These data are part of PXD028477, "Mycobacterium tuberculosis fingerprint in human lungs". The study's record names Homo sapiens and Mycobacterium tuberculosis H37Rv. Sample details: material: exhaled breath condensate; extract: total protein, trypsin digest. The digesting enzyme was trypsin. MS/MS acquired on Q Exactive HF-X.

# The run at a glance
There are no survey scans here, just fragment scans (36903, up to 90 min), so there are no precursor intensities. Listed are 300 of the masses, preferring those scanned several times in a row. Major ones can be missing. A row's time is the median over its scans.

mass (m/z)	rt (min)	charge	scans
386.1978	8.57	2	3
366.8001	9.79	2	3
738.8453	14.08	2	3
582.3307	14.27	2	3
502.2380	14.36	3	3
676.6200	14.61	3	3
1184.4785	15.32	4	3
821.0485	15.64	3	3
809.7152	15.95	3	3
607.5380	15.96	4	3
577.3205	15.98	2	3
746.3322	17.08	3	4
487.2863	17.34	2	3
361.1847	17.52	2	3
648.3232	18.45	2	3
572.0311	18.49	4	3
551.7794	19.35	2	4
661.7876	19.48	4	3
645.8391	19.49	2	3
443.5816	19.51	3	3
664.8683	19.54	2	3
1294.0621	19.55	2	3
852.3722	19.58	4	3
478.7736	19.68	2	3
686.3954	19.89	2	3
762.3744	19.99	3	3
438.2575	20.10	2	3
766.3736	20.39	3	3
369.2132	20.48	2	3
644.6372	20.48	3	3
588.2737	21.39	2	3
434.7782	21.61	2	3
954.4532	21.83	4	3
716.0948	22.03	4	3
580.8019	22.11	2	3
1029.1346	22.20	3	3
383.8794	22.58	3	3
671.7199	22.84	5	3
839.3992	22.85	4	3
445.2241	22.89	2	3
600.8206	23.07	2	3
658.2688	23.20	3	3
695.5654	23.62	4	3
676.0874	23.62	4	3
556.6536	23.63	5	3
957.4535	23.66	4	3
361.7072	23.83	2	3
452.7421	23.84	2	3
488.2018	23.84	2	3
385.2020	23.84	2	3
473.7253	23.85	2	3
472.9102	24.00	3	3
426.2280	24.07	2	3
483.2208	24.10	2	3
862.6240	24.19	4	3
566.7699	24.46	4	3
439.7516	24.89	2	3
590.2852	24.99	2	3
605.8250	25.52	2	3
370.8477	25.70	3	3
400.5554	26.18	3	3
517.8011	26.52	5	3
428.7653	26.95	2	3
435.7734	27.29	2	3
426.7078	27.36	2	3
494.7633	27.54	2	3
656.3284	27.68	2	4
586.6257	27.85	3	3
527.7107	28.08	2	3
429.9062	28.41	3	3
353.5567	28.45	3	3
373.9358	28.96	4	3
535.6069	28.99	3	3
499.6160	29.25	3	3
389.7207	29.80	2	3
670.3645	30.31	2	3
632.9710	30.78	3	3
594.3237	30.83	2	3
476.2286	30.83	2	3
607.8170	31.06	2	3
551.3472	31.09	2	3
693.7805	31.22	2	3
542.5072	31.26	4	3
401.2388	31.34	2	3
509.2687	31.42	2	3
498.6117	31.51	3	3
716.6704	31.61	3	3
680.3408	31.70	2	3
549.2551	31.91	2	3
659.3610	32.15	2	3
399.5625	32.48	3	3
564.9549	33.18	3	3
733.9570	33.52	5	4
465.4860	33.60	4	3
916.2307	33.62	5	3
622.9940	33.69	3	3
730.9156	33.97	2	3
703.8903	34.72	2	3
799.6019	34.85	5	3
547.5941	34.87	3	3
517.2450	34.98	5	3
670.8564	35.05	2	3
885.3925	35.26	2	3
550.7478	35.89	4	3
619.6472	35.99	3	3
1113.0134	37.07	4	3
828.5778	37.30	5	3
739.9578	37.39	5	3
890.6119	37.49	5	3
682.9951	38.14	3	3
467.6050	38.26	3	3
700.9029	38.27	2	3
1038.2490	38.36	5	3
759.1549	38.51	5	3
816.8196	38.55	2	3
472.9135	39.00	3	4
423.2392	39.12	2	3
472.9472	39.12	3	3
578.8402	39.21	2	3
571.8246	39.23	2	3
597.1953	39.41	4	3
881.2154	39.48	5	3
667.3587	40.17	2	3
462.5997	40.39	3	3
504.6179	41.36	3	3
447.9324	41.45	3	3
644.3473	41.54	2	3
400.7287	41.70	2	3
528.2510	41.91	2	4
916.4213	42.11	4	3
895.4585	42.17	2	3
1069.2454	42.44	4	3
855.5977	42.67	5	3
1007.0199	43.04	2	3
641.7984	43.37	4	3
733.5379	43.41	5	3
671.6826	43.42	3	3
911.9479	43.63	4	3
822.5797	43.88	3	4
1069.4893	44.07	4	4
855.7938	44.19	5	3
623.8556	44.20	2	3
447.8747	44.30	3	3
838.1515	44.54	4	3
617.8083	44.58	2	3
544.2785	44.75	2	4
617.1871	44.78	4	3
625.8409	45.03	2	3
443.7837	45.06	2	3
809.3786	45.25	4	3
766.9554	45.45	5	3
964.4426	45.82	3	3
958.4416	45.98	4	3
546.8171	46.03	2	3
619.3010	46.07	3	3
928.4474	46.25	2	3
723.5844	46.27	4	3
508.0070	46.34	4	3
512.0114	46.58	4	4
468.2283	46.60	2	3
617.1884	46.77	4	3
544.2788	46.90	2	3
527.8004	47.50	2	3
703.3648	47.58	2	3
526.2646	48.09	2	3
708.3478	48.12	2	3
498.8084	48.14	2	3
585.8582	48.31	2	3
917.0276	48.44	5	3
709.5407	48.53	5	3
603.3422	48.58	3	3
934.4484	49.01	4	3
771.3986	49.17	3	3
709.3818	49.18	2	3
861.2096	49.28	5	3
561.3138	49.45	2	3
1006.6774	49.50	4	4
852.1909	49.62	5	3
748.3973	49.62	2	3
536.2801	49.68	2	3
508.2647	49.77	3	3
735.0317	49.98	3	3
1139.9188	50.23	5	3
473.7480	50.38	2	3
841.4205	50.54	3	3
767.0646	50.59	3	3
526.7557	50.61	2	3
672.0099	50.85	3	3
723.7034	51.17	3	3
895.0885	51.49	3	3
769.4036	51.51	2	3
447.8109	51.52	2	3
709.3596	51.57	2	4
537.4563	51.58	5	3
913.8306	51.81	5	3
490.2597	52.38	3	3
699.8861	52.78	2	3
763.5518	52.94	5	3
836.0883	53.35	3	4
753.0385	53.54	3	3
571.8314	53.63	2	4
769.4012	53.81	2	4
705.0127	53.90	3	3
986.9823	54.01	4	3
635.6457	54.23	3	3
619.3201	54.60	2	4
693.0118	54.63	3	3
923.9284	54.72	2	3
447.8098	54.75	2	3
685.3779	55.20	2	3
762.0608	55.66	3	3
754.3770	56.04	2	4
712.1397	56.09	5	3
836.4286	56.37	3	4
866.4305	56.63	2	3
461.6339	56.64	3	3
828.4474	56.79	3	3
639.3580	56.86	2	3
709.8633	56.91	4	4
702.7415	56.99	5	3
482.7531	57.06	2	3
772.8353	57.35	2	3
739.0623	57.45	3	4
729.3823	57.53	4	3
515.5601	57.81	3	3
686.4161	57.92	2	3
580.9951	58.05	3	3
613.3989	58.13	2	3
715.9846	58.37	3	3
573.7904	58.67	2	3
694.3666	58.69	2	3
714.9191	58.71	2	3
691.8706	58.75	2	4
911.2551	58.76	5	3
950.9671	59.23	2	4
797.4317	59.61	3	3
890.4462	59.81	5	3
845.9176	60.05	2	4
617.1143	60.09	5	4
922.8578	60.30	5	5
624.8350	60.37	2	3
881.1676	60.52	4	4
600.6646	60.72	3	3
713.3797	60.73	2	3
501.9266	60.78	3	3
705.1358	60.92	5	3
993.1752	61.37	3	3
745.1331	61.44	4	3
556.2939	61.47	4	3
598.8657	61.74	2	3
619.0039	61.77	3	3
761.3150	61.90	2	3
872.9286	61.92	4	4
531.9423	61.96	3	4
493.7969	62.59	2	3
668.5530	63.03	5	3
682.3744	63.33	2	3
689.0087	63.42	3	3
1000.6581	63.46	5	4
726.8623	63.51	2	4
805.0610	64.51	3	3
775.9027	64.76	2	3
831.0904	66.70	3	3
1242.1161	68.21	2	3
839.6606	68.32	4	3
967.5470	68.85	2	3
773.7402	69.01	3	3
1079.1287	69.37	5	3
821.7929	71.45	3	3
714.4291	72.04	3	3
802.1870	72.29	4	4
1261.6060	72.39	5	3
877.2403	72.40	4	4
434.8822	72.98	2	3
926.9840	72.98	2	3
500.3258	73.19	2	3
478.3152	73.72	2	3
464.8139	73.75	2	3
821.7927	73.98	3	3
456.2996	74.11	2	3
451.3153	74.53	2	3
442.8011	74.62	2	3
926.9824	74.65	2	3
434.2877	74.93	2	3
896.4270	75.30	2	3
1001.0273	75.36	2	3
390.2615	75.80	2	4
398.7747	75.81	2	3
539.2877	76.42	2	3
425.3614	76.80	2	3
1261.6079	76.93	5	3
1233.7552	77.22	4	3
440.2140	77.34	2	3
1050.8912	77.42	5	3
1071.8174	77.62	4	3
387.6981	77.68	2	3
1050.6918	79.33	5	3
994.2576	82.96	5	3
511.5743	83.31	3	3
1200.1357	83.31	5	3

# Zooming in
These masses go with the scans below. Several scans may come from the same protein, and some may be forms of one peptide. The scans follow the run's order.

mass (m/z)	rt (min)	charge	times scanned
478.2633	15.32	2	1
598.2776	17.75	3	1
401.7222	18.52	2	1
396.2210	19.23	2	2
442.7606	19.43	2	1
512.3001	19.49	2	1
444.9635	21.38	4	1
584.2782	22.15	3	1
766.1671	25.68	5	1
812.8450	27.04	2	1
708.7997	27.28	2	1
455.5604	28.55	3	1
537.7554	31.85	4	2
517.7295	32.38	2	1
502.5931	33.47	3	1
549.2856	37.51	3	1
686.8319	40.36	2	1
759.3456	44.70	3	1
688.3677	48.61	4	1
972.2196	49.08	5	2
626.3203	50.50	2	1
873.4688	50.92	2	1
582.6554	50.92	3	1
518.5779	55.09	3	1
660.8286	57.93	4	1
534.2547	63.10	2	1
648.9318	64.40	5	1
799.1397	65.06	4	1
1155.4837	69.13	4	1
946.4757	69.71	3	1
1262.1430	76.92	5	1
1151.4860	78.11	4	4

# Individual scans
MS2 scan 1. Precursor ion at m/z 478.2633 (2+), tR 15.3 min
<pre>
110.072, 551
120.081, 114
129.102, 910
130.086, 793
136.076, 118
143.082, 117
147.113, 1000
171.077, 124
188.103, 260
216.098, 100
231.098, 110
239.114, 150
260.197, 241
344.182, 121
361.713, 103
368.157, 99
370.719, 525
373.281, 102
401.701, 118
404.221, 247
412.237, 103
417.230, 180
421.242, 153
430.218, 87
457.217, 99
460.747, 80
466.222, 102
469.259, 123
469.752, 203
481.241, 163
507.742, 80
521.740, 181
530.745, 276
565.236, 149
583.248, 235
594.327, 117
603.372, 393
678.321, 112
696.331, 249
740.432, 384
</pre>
Rank 1: NTHTEILK
Confidence: 99%
Fragment assignments: y1 147.113 | y2 260.197 | y3 373.281 | y5 603.372 | y6 740.432 | y6 2+ 370.719 | y7 2+ 421.242 | b2 216.098 | b5 583.248 | b6 696.331 | y1-H2O 129.102 | y1-NH3 130.086 | y6-H2O 2+ 361.713 | y7-H2O 2+ 412.237 | b5-H2O 565.236 | b6-H2O 678.321 | a2 188.103 | precursor-H2O 2+ 469.259 | precursor-NH3 2+ 469.752 | internal TE 231.098 | internal TH 239.114 | internal TEI 344.182 | internal HTE 368.157 | internal HTEI 481.241 | imm(H) 110.072

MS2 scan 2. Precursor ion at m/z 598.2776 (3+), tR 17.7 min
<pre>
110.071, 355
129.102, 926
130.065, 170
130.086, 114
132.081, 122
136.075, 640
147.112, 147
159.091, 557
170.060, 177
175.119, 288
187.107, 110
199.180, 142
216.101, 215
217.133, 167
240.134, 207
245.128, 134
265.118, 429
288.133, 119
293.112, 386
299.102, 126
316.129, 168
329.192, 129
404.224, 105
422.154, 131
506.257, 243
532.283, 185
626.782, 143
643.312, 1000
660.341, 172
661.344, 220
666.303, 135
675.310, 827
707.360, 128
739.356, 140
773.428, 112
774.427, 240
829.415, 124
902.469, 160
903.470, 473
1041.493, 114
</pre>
Rank 1: WEKPFEM(ox)K(cm)HTTER
Confidence: 75%
Fragment assignments: y1 175.119 | y4 506.257 | y5 643.312 | y6 829.415 | y9 2+ 626.782 | y10 2+ 675.310 | y11 2+ 739.356 | b2 316.129 | y8-CH4SO 1041.493 | y10-H2O 2+ 666.303 | y11-CH4SO 2+ 707.360 | a2 288.133 | imm(H) 110.071 | imm(W) 159.091

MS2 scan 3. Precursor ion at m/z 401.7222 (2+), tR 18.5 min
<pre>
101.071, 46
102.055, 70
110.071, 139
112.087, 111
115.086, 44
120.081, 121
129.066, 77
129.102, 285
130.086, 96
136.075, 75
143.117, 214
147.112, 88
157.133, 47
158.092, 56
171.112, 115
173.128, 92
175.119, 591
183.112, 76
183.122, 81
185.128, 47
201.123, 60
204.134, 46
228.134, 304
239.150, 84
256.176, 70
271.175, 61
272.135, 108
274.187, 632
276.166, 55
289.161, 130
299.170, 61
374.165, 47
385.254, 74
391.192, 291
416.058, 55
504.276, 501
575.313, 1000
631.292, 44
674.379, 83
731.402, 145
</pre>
Rank 1: AGVALTDR
Confidence: 99%
Fragment assignments: y1 175.119 | y3 391.192 | y4 504.276 | y5 575.313 | y6 674.379 | y7 731.402 | b2 129.066 | b3 228.134 | b4 299.170 | y1-NH3 158.092 | y2-H2O 272.135 | y3-NH3 374.165 | a2 101.071 | a4 271.175 | internal VA-CO 143.117 | internal AL-CO 157.133 | internal VA 171.112 | internal AL 185.128 | imm(R-NH3) 112.087

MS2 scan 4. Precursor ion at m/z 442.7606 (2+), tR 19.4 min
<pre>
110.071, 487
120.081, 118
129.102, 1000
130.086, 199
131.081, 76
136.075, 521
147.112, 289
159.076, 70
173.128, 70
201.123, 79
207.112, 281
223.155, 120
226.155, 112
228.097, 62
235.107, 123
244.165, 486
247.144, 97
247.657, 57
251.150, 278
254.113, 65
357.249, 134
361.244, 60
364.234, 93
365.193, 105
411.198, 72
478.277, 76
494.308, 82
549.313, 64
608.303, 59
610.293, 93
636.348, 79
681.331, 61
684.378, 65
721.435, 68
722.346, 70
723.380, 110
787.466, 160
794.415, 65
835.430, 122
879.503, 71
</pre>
Rank 1: PGQQITLK
Confidence: 80%
Fragment assignments: y1 147.112 | y3 361.244 | y7 787.466 | b4 411.198 | y1-H2O 129.102 | y1-NH3 130.086 | b6-NH3 608.303

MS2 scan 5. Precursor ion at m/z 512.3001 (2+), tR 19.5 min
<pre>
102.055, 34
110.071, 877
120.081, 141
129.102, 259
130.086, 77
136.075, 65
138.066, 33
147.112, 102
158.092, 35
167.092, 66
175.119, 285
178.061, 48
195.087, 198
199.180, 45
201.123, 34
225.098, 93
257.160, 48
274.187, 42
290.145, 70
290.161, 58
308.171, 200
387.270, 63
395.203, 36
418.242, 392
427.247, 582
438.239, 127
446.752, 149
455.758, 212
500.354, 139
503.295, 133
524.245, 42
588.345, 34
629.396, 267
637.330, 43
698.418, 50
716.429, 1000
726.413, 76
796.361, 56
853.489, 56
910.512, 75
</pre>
Rank 1: LGHSEIIVR
Confidence: 99%
Fragment assignments: y1 175.119 | y2 274.187 | y3 387.270 | y4 500.354 | y5 629.396 | y6 716.429 | y7 853.489 | y7 2+ 427.247 | y8 910.512 | y8 2+ 455.758 | b3 308.171 | b4 395.203 | b5 524.245 | b6 637.330 | y1-NH3 158.092 | y2-NH3 257.160 | y6-H2O 698.418 | y7-H2O 2+ 418.242 | y8-H2O 2+ 446.752 | b3-H2O 290.161 | precursor-H2O 2+ 503.295 | internal GH-CO 167.092 | internal GH 195.087 | internal HS 225.098 | imm(E) 102.055 | imm(H) 110.071

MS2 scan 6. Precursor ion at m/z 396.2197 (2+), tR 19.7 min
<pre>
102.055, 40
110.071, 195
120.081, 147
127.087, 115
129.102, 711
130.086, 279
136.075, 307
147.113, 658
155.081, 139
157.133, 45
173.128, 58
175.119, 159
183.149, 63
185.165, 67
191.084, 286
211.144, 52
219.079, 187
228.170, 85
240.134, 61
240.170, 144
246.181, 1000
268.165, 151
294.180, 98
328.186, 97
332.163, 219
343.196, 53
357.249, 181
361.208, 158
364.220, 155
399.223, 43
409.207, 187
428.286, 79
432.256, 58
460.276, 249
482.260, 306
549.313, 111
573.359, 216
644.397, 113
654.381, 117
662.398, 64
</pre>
Rank 1: M(ox)AIVDVK
Confidence: 99%
Fragment assignments: y1 147.113 | y2 246.181 | y3 361.208 | y4 460.276 | y5 573.359 | y6 644.397 | b2 219.079 | b3 332.163 | y1-H2O 129.102 | y1-NH3 130.086 | y2-H2O 228.170 | y3-H2O 343.196 | b2-CH4SO 155.081 | b3-CH4SO 268.165 | b5-CH4SO 482.260 | a2 191.084 | precursor-CH4SO 2+ 364.220 | internal IVD 328.186 | internal AIVD 399.223

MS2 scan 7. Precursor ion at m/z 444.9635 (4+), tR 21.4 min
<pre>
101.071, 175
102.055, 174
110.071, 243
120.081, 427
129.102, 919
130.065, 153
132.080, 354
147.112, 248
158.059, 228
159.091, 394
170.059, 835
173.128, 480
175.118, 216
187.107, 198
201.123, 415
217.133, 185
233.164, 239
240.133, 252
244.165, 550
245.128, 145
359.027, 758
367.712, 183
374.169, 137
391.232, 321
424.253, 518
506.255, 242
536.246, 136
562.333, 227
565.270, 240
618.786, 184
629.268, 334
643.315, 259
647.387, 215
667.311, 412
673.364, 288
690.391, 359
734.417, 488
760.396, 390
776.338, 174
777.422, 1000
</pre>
Rank 1: WEKPFEMK(cm)HTTER
Confidence: 35%
Fragment assignments: y1 175.118 | y4 506.255 | y5 643.315 | y9 2+ 618.786 | y10 2+ 667.311 | y8-H2O 2+ 536.246 | imm(E) 102.055 | imm(H) 110.071 | imm(F) 120.081 | imm(W) 159.091

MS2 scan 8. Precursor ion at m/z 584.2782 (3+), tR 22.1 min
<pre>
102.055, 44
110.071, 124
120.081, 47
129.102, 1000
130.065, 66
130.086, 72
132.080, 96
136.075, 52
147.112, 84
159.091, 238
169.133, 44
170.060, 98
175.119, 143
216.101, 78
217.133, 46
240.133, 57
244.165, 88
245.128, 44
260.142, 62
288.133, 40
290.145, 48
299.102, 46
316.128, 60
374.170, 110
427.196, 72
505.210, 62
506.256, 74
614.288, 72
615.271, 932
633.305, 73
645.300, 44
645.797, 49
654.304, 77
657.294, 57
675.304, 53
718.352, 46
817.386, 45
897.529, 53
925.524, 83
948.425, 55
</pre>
Rank 1: none found

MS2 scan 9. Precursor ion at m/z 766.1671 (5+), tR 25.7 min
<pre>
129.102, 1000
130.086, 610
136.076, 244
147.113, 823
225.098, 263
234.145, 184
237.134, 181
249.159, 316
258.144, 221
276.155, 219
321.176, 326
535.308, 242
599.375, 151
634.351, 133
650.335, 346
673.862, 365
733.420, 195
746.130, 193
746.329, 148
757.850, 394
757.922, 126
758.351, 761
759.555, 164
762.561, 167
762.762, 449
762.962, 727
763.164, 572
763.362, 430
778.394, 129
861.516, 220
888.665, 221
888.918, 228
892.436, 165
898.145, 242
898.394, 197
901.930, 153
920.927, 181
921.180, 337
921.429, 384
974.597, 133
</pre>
Rank 1: none found

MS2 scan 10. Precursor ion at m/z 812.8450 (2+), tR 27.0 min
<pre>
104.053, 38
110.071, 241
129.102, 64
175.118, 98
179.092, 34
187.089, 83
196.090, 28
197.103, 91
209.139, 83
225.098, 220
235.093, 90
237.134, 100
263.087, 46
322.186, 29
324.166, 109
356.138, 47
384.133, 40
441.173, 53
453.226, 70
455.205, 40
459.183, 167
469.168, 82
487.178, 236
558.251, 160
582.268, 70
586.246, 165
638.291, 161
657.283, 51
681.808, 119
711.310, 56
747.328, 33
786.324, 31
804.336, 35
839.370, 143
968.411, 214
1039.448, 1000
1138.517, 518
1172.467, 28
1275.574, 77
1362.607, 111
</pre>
Rank 1: MMSHVAEQEEMFR
Confidence: 99%
Fragment assignments: y1 175.118 | y2 322.186 | y3 453.226 | y4 582.268 | y5 711.310 | y6 839.370 | y7 968.411 | y8 1039.448 | y9 1138.517 | y10 1275.574 | y10 2+ 638.291 | y11 1362.607 | y11 2+ 681.808 | y12 2+ 747.328 | b2 263.087 | b4 487.178 | b5 586.246 | b6 657.283 | b7 786.324 | b10 1172.467 | b4-H2O 469.168 | a2 235.093 | a4 459.183 | a5 558.251 | precursor-NH3 2+ 804.336 | internal SH-CO 197.103 | internal HV-CO 209.139 | internal SH 225.098 | internal HV 237.134 | internal SHV 324.166 | internal MSH 356.138 | internal MSHV 455.205 | imm(M) 104.053 | imm(H) 110.071

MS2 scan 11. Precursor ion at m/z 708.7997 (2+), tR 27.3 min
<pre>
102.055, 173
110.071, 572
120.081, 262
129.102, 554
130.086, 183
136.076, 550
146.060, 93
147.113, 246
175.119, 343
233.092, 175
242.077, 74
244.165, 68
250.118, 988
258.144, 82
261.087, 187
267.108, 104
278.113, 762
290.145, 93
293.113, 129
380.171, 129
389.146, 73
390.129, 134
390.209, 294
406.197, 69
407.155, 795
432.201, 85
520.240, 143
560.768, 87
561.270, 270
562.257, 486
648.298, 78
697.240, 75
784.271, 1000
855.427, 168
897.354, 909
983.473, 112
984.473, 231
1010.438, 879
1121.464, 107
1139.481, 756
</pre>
Rank 1: NYELLC(cys)GDNTR
Confidence: 90%
Fragment assignments: y1 175.119 | y3 390.209 | y5 562.257 | y6 784.271 | y7 897.354 | y8 1010.438 | y9 1139.481 | b2 278.113 | b3 407.155 | b4 520.240 | y9-H2O 1121.464 | b2-NH3 261.087 | b3-H2O 389.146 | b3-NH3 390.129 | a2 250.118 | internal YE 293.113 | internal YEL 406.197 | imm(E) 102.055 | imm(Y) 136.076

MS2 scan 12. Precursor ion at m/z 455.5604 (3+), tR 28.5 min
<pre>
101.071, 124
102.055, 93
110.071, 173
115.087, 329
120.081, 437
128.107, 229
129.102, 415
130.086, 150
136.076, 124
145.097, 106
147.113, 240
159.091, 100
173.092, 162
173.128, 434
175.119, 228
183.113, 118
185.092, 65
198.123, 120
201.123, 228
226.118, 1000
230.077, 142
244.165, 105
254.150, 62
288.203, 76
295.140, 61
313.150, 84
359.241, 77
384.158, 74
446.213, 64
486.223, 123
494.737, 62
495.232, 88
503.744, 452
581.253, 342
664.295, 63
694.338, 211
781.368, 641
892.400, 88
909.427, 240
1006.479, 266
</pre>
Rank 1: VTASPQSLC(cys)ALR
Confidence: 90%
Fragment assignments: y1 175.119 | y2 288.203 | y3 359.241 | y4 581.253 | y5 694.338 | y6 781.368 | y7 909.427 | y8 1006.479 | y8 2+ 503.744 | b2 201.123 | y7-NH3 892.400 | y7-H2O 2+ 446.213 | y8-H2O 2+ 494.737 | y8-NH3 2+ 495.232 | b2-H2O 183.113 | b3-H2O 254.150 | a2 173.128 | a3 244.165 | internal TA-CO 145.097 | internal TA 173.092 | internal SP 185.092 | internal PQ-CO 198.123 | internal PQ 226.118 | internal SPQ-H2O 295.140 | internal SPQ 313.150 | imm(Q) 101.071

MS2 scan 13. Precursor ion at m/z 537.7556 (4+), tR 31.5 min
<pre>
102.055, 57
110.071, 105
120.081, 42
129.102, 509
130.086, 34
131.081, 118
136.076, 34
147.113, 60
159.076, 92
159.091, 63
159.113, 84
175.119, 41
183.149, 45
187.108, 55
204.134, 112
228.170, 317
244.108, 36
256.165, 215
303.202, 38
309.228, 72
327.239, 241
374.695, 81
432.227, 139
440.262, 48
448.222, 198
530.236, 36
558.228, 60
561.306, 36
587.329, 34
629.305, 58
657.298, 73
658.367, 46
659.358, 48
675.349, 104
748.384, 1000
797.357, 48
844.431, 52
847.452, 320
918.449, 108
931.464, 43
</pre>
Rank 1: (fo)-HTFSGVASVESSSGEAFHVGK
Confidence: 65%
Next best: HTFSGVAS(fo)VESSSGEAFHVGK, probability 10%; HTFS(fo)GVASVESSSGEAFHVGK, probability 10%
Fragment assignments, assuming the first: y1 147.113 | y2 204.134 | y3 303.202 | y4 440.262 | y5 587.329 | y6 658.367 | y8 844.431 | y9 931.464 | b5 558.228 | b6 657.298 | y1-H2O 129.102 | y1-NH3 130.086 | y2-NH3 187.108 | b8-H2O 797.357 | a5 530.236 | a6 629.305 | imm(E) 102.055 | imm(H) 110.071 | imm(F) 120.081

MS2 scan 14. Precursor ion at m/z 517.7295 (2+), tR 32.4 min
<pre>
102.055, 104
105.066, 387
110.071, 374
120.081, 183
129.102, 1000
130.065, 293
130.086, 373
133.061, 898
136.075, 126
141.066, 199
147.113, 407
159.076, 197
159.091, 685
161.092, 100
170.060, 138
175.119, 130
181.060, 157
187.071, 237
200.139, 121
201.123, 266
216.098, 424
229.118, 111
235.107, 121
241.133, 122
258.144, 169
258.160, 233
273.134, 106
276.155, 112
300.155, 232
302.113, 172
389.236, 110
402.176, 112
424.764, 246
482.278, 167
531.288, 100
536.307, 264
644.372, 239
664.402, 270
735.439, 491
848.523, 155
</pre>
Rank 1: TSDANINWN
Confidence: 50%
Fragment assignments: y1 133.061 | y2-NH3 302.113 | a2 161.092 | imm(W) 159.091

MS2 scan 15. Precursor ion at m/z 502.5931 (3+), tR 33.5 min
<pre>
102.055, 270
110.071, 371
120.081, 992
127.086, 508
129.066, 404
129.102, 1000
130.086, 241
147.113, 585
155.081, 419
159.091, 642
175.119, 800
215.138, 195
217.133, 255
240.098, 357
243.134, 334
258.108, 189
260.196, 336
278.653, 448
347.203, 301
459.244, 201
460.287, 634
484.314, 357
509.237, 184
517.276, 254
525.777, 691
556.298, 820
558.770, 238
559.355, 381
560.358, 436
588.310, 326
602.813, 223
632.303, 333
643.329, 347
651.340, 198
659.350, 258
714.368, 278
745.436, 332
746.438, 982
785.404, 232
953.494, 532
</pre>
Rank 1: FGPPGPPAAASPFHR
Confidence: 99%
Fragment assignments: y1 175.119 | y3 459.244 | y4 556.298 | y4 2+ 278.653 | y5 643.329 | y6 714.368 | y7 785.404 | y9 953.494 | y10 2+ 525.777 | y12 2+ 602.813 | y13 2+ 651.340 | internal PPGPPA 517.276 | imm(H) 110.071 | imm(F) 120.081

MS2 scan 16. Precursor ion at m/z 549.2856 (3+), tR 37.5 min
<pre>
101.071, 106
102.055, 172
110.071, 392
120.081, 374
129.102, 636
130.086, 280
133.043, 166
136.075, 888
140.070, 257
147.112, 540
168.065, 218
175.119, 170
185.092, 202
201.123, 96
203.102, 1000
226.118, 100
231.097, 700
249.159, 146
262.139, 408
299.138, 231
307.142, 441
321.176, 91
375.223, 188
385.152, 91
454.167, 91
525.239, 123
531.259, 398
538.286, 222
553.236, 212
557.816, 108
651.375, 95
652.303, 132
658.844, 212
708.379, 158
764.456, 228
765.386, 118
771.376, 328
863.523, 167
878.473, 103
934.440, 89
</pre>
Rank 1: TEVS(fo)SNHVLIYLDK
Confidence: 45%
Next best: TEVSS(fo)NHVLIYLDK, probability 45%
Fragment assignments, assuming the first: y1 147.112 | y2 262.139 | y3 375.223 | y4 538.286 | y5 651.375 | y6 764.456 | y7 863.523 | y9 2+ 557.816 | y11 2+ 658.844 | y12 2+ 708.379 | b2 231.097 | y1-H2O 129.102 | y1-NH3 130.086 | a2 203.102 | internal S(fo)SNH 454.167 | imm(E) 102.055 | imm(H) 110.071 | imm(Y) 136.075

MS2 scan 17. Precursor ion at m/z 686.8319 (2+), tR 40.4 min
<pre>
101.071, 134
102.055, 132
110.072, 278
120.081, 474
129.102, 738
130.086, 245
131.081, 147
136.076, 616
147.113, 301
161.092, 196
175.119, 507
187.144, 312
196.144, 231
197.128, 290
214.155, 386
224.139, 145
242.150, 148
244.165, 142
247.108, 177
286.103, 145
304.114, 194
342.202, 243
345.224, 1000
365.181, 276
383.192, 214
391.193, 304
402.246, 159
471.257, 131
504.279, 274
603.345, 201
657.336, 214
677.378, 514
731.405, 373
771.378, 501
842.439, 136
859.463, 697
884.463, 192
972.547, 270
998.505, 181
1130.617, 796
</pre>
Rank 1: TSDANINWNN(-nh3)LK
Confidence: 35%
Next best: TSDANINWN(-nh3)NLK, probability 35%
Fragment assignments, assuming the first: y1 147.113 | y4 471.257 | y5 657.336 | y6 771.378 | y7 884.463 | y8 998.505 | b3 304.114 | y1-H2O 129.102 | y1-NH3 130.086 | b3-H2O 286.103 | a2 161.092

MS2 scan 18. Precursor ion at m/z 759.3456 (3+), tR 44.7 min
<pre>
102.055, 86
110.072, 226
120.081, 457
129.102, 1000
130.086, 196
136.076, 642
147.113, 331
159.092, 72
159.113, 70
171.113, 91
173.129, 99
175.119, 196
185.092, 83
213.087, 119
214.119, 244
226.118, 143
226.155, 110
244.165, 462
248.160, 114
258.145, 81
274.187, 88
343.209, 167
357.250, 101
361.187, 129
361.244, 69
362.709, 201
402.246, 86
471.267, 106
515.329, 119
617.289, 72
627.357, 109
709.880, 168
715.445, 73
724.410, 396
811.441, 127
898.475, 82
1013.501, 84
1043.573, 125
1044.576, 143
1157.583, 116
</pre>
Rank 1: VGFEWNEDGAGTN(deam)SSPGVQPAR
Confidence: 80%
Next best: VGFEWN(deam)EDGAGTNSSPGVQPAR, probability 5%
Fragment assignments, assuming the first: y1 175.119 | y3 343.209 | y4 471.267 | y6 627.357 | y7 724.410 | y7 2+ 362.709 | y8 811.441 | y9 898.475 | y10 1013.501 | a2 129.102 | internal SP 185.092 | internal QP 226.118 | imm(E) 102.055 | imm(F) 120.081 | imm(W) 159.092

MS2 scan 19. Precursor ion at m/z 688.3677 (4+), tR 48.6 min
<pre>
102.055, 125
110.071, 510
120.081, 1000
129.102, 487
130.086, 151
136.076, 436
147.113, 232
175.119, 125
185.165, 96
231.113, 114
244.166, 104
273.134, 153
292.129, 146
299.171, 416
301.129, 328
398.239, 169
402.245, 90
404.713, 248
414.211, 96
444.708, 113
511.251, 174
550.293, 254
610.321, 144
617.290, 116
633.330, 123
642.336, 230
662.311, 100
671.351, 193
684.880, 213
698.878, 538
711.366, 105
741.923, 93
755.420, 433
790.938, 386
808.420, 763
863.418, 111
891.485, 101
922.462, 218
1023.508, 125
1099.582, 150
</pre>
Rank 1: HYIGGLLHHAPSLLAFTNPTVNSYK
Confidence: 99%
Fragment assignments: y1 147.113 | y4 511.251 | y5 610.321 | y6 711.366 | y7 808.420 | y7 2+ 404.713 | y8 922.462 | y9 1023.508 | b2 301.129 | b3 414.211 | b8 891.485 | b10 1099.582 | b10 2+ 550.293 | b12 2+ 642.336 | b13 2+ 698.878 | b14 2+ 755.420 | b15 2+ 790.938 | y1-H2O 129.102 | y1-NH3 130.086 | b12-H2O 2+ 633.330 | a2 273.134 | internal PTVNSY 662.311 | imm(H) 110.071 | imm(F) 120.081 | imm(Y) 136.076

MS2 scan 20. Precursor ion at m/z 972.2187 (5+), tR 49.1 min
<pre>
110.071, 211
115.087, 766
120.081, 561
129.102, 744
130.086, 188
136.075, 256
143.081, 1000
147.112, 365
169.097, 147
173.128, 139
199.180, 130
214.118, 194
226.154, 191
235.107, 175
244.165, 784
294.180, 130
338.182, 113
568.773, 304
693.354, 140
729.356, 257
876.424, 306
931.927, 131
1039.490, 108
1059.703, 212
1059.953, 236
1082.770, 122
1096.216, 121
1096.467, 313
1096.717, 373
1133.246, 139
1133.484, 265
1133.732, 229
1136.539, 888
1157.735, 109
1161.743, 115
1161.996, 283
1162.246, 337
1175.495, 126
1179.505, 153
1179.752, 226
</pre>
Rank 1: unassigned

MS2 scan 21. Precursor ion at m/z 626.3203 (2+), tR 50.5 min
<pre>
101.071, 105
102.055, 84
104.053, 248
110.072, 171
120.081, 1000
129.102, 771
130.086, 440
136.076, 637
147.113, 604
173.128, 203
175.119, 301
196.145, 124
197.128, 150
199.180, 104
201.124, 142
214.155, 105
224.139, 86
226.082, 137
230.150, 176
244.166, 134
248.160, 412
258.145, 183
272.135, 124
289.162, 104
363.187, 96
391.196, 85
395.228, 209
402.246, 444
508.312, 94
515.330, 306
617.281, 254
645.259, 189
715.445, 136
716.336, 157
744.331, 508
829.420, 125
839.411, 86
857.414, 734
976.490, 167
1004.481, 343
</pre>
Rank 1: QD(-h2o)GQFSVLFTK
Confidence: 55%
Next best: QDGQFS(-h2o)VLFTK, probability 25%
Fragment assignments, assuming the first: y1 147.113 | y2 248.160 | y3 395.228 | y4 508.312 | b2 226.082 | b6 645.259 | b7 744.331 | b8 857.414 | b9 1004.481 | y1-H2O 129.102 | y1-NH3 130.086 | y2-H2O 230.150 | b8-H2O 839.411 | a1 101.071 | a7 716.336 | a8 829.420 | a9 976.490 | imm(F) 120.081

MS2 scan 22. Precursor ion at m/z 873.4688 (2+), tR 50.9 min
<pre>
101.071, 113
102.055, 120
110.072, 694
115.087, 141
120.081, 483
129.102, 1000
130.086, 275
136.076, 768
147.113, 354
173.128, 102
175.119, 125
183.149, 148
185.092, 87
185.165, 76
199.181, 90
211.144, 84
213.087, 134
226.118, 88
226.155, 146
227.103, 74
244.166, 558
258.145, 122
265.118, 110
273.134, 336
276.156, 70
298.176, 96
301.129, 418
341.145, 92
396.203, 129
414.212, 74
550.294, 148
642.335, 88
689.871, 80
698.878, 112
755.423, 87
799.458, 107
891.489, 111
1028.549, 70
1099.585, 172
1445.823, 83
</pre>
Compared with scan 19, this peptide measures about 1004.52 Da lighter. Recurring here: scan 19's b2, b3, b8, b10, b10 2+, b12 2+, b13 2+ and b14 2+.
Rank 1: HYIGGLLHHAPSLLAF
Confidence: 90%
Fragment assignments: y14 1445.823 | b2 301.129 | b3 414.212 | b8 891.489 | b9 1028.549 | b10 1099.585 | b10 2+ 550.294 | b12 2+ 642.335 | b13 2+ 698.878 | b14 2+ 755.423 | b3-H2O 396.203 | b13-H2O 2+ 689.871 | a2 273.134 | internal PS 185.092 | internal PSL 298.176 | imm(H) 110.072 | imm(F) 120.081 | imm(Y) 136.076

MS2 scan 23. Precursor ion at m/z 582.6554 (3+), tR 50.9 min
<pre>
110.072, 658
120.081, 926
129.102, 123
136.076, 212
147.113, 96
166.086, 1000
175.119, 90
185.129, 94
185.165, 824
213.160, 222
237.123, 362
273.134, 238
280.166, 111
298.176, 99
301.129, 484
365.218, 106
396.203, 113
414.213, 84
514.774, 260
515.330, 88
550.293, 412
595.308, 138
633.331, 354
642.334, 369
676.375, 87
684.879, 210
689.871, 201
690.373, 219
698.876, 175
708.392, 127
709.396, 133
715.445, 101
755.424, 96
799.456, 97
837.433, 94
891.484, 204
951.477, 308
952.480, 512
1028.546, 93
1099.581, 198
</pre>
Same neutral mass as scan 22, at another charge and at about the same time. The peaks in common include scan 22's b3, b8, b9, b10, b10 2+, b12 2+, b13 2+ and b14 2+.
Rank 1: HYIGGLLHHAPSLLAF
Confidence: 99%
Fragment assignments: y1 166.086 | y2 237.123 | b2 301.129 | b3 414.213 | b8 891.484 | b9 1028.546 | b9 2+ 514.774 | b10 1099.581 | b10 2+ 550.293 | b12 2+ 642.334 | b13 2+ 698.876 | b14 2+ 755.424 | b3-H2O 396.203 | b12-H2O 2+ 633.331 | b13-H2O 2+ 689.871 | a2 273.134 | internal LA 185.129 | internal PSL-H2O 280.166 | internal PSL 298.176 | imm(H) 110.072 | imm(F) 120.081 | imm(Y) 136.076 | b13-H2O 2+ 13C 690.373

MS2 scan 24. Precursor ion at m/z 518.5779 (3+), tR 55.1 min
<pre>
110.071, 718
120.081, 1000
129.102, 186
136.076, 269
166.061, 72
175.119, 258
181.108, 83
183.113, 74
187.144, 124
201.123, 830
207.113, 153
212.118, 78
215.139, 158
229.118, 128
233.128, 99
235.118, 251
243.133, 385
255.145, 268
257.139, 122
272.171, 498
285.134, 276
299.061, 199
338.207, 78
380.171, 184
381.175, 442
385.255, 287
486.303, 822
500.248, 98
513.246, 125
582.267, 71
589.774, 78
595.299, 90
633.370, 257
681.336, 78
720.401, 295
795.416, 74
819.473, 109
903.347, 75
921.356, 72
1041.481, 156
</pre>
Rank 1: DLFHC(cys)VSFTLPR
Confidence: 90%
Fragment assignments: y1 175.119 | y2 272.171 | y3 385.255 | y4 486.303 | y5 633.370 | y6 720.401 | y7 819.473 | y8 1041.481 | y9 2+ 589.774 | b2 229.118 | b4 513.246 | b7 921.356 | y2-NH3 255.145 | b7-H2O 903.347 | a2 201.123 | internal TL-CO 187.144 | internal TL 215.139 | internal FH-CO 257.139 | internal FH 285.134 | imm(H) 110.071 | imm(F) 120.081

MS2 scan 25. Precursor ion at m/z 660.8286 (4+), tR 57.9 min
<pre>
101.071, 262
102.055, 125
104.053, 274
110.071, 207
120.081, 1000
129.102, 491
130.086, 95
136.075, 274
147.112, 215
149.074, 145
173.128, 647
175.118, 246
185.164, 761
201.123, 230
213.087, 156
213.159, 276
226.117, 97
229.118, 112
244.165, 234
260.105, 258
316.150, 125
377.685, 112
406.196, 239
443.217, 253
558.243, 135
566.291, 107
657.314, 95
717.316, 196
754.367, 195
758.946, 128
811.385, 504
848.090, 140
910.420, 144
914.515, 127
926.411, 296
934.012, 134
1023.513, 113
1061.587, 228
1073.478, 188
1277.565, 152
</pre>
Rank 1: IVTVDLHTDQIQGFFDGPVDHMR
Confidence: 90%
Fragment assignments: y1 175.118 | y3 443.217 | y4 558.243 | y5 657.314 | y6 754.367 | y6 2+ 377.685 | y7 811.385 | y7 2+ 406.196 | y8 926.411 | y9 1073.478 | y11 1277.565 | b2 213.159 | a2 185.164 | internal VT-CO 173.128 | internal VT 201.123 | internal DL 229.118 | internal TVD 316.150 | imm(Q) 101.071 | imm(M) 104.053 | imm(H) 110.071 | imm(F) 120.081

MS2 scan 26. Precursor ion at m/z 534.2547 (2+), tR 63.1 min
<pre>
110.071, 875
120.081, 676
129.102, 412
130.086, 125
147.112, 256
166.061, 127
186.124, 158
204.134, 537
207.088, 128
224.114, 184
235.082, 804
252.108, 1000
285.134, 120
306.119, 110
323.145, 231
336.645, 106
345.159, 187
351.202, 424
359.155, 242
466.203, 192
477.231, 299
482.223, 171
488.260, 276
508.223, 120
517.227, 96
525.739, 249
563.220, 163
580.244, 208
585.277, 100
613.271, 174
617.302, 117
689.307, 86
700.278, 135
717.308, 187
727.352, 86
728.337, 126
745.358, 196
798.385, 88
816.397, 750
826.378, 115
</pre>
Rank 1: NHAQEHFGK
Confidence: 99%
Fragment assignments: y1 147.112 | y2 204.134 | y3 351.202 | y4 488.260 | y5 617.302 | y6 745.358 | y7 816.397 | y8 2+ 477.231 | b2 252.108 | b3 323.145 | b5 580.244 | b6 717.308 | b6 2+ 359.155 | y1-H2O 129.102 | y1-NH3 130.086 | y2-H2O 186.124 | y6-H2O 727.352 | y6-NH3 728.337 | y7-H2O 798.385 | b2-NH3 235.082 | b3-NH3 306.119 | b5-NH3 563.220 | b6-NH3 700.278 | a2 224.114 | a6 689.307 | precursor-NH3 2+ 525.739 | internal HF 285.134 | internal HAQE 466.203 | imm(H) 110.071 | imm(F) 120.081

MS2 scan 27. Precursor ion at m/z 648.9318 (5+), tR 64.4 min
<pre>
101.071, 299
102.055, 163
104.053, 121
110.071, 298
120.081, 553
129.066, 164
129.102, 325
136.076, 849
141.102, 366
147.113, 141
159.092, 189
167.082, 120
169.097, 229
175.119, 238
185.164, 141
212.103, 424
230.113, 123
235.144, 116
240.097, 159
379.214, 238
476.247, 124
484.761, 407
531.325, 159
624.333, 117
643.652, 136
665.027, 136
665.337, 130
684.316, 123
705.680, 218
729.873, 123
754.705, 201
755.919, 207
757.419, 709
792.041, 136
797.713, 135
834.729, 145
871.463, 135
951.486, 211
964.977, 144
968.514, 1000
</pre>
Rank 1: no confident match

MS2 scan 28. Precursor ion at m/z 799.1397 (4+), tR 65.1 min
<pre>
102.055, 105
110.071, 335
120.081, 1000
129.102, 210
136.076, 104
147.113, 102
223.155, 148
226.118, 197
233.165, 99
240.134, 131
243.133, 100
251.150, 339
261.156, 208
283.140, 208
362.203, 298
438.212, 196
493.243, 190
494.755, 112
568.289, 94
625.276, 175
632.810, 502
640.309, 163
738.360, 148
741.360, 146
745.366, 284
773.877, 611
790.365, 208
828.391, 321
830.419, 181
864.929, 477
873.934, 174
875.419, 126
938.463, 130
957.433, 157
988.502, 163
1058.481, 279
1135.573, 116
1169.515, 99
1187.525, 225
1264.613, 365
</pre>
Rank 1: HLQMDIHIFEPQGISFLETESTFMTNK
Confidence: 99%
Fragment assignments: y1 147.113 | y2 261.156 | y3 362.203 | y4 493.243 | y5 640.309 | y6 741.360 | y7 828.391 | y8 957.433 | y9 1058.481 | y10 1187.525 | b2 251.150 | b5 625.276 | b6 738.360 | b7 875.419 | b7 2+ 438.212 | b8 988.502 | b8 2+ 494.755 | b9 1135.573 | b9 2+ 568.289 | b10 1264.613 | b10 2+ 632.810 | b12 2+ 745.366 | b13 2+ 773.877 | b14 2+ 830.419 | b15 2+ 873.934 | y1-H2O 129.102 | y10-H2O 1169.515 | b15-H2O 2+ 864.929 | b16-H2O 2+ 938.463 | a2 223.155 | internal PQ 226.118 | internal LE 243.133 | internal PQG 283.140 | imm(E) 102.055 | imm(H) 110.071 | imm(F) 120.081

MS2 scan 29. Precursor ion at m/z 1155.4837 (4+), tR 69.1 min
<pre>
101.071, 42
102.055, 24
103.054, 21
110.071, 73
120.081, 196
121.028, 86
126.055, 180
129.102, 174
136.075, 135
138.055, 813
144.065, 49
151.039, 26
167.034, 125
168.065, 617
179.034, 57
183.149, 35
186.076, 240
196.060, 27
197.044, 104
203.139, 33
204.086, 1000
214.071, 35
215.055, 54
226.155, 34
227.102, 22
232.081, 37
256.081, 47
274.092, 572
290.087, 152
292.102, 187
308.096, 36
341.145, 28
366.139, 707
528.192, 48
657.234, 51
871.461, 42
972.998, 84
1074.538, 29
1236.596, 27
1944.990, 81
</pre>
Rank 1: not identified

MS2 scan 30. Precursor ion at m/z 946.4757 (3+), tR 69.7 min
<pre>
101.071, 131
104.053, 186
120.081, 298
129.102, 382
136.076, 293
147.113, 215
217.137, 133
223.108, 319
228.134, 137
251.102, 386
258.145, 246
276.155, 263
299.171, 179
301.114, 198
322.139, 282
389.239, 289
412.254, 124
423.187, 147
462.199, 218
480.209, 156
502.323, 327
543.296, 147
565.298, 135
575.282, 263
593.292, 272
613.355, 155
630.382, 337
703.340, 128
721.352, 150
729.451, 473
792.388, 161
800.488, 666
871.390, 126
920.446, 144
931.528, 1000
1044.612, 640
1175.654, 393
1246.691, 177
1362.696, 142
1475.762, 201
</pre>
Rank 1: SYATGIQAQGGTNINDAMLMAVQLLEK
Confidence: 99%
Fragment assignments: y1 147.113 | y2 276.155 | y3 389.239 | y4 502.323 | y5 630.382 | y6 729.451 | y7 800.488 | y8 931.528 | y9 1044.612 | y10 1175.654 | y11 1246.691 | y13 1475.762 | b2 251.102 | b3 322.139 | b4 423.187 | b5 480.209 | b6 593.292 | b7 721.352 | b8 792.388 | b9 920.446 | y1-H2O 129.102 | y2-H2O 258.145 | y5-NH3 613.355 | b5-H2O 462.199 | b6-H2O 575.282 | b7-H2O 703.340 | a2 223.108 | a6 565.298 | internal NI 228.134 | internal GIQ 299.171 | internal NDA 301.114 | internal AVQL 412.254 | imm(Q) 101.071 | imm(M) 104.053 | imm(Y) 136.076

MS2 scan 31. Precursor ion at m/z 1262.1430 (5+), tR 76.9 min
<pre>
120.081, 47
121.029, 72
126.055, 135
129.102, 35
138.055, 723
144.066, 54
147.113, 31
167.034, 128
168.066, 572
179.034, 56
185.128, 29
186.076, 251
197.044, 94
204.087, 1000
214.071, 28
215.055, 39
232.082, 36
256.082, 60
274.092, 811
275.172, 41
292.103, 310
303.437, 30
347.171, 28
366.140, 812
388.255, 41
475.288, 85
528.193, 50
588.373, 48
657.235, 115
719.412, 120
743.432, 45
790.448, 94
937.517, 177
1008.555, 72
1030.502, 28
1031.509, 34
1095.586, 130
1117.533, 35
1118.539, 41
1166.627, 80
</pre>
Rank 1: no peptide assigned

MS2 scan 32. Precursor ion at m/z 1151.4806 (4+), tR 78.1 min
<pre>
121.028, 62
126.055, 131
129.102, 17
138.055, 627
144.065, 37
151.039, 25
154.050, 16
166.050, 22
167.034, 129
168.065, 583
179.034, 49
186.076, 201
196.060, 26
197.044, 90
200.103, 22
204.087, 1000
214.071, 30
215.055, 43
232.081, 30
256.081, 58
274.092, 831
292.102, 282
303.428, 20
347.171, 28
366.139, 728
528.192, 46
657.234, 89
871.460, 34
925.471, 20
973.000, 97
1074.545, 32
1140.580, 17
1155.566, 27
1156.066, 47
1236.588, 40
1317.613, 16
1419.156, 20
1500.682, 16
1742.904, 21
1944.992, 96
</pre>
Rank 1: unassigned

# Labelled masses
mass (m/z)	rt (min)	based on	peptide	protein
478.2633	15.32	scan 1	NTHTEILK	-
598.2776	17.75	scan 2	WEKPFEM(ox)K(cm)HTTER (uncertain)	-
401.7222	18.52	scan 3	AGVALTDR	lpdC
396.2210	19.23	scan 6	M(ox)AIVDVK	A2M
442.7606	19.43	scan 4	PGQQITLK (uncertain)	-
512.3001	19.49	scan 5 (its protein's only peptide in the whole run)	LGHSEIIVR	fhaA (rests on one peptide)
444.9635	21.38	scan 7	WEKPFEMK(cm)HTTER (only a guess)	-
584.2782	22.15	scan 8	unknown	-
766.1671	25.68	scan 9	unknown	-
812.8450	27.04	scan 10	MMSHVAEQEEMFR	-
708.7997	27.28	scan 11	NYELLC(cys)GDNTR	-
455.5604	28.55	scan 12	VTASPQSLC(cys)ALR	-
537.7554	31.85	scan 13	(fo)-HTFSGVASVESSSGEAFHVGK (site uncertain)	-
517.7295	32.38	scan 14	TSDANINWN (uncertain)	-
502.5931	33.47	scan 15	FGPPGPPAAASPFHR	-
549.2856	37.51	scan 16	TEVS(fo)SNHVLIYLDK (site uncertain)	A2M
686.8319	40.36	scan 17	TSDANINWNN(-nh3)LK (only a guess)	-
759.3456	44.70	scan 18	VGFEWNEDGAGTN(deam)SSPGVQPAR (site uncertain)	-
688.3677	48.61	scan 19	HYIGGLLHHAPSLLAFTNPTVNSYK	glnA1
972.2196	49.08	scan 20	unknown	-
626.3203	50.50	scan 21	QD(-h2o)GQFSVLFTK (site uncertain)	-
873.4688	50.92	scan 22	HYIGGLLHHAPSLLAF	glnA1
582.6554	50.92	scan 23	HYIGGLLHHAPSLLAF	glnA1
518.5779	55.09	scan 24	DLFHC(cys)VSFTLPR	-
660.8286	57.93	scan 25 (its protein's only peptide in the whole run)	IVTVDLHTDQIQGFFDGPVDHMR	prs (rests on one peptide)
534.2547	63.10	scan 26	NHAQEHFGK	-
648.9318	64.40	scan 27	unknown	-
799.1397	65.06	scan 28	HLQMDIHIFEPQGISFLETESTFMTNK	-
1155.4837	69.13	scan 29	unknown	-
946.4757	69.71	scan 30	SYATGIQAQGGTNINDAMLMAVQLLEK	-
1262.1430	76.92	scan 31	unknown	-
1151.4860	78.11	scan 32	unknown	-

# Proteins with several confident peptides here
- Scans 6 and 16: 2 peptides of Alpha-2-macroglobulin (A2M, P01023). These scans cover residues 1378-1384 and 1408-1421 of its 1474 residues.
- Scans 19, 22 and 23: 2 peptides of Glutamine synthetase (glnA1, P9WN39, Mycobacterium tuberculosis). These scans cover residues 304-328 of its 478 residues.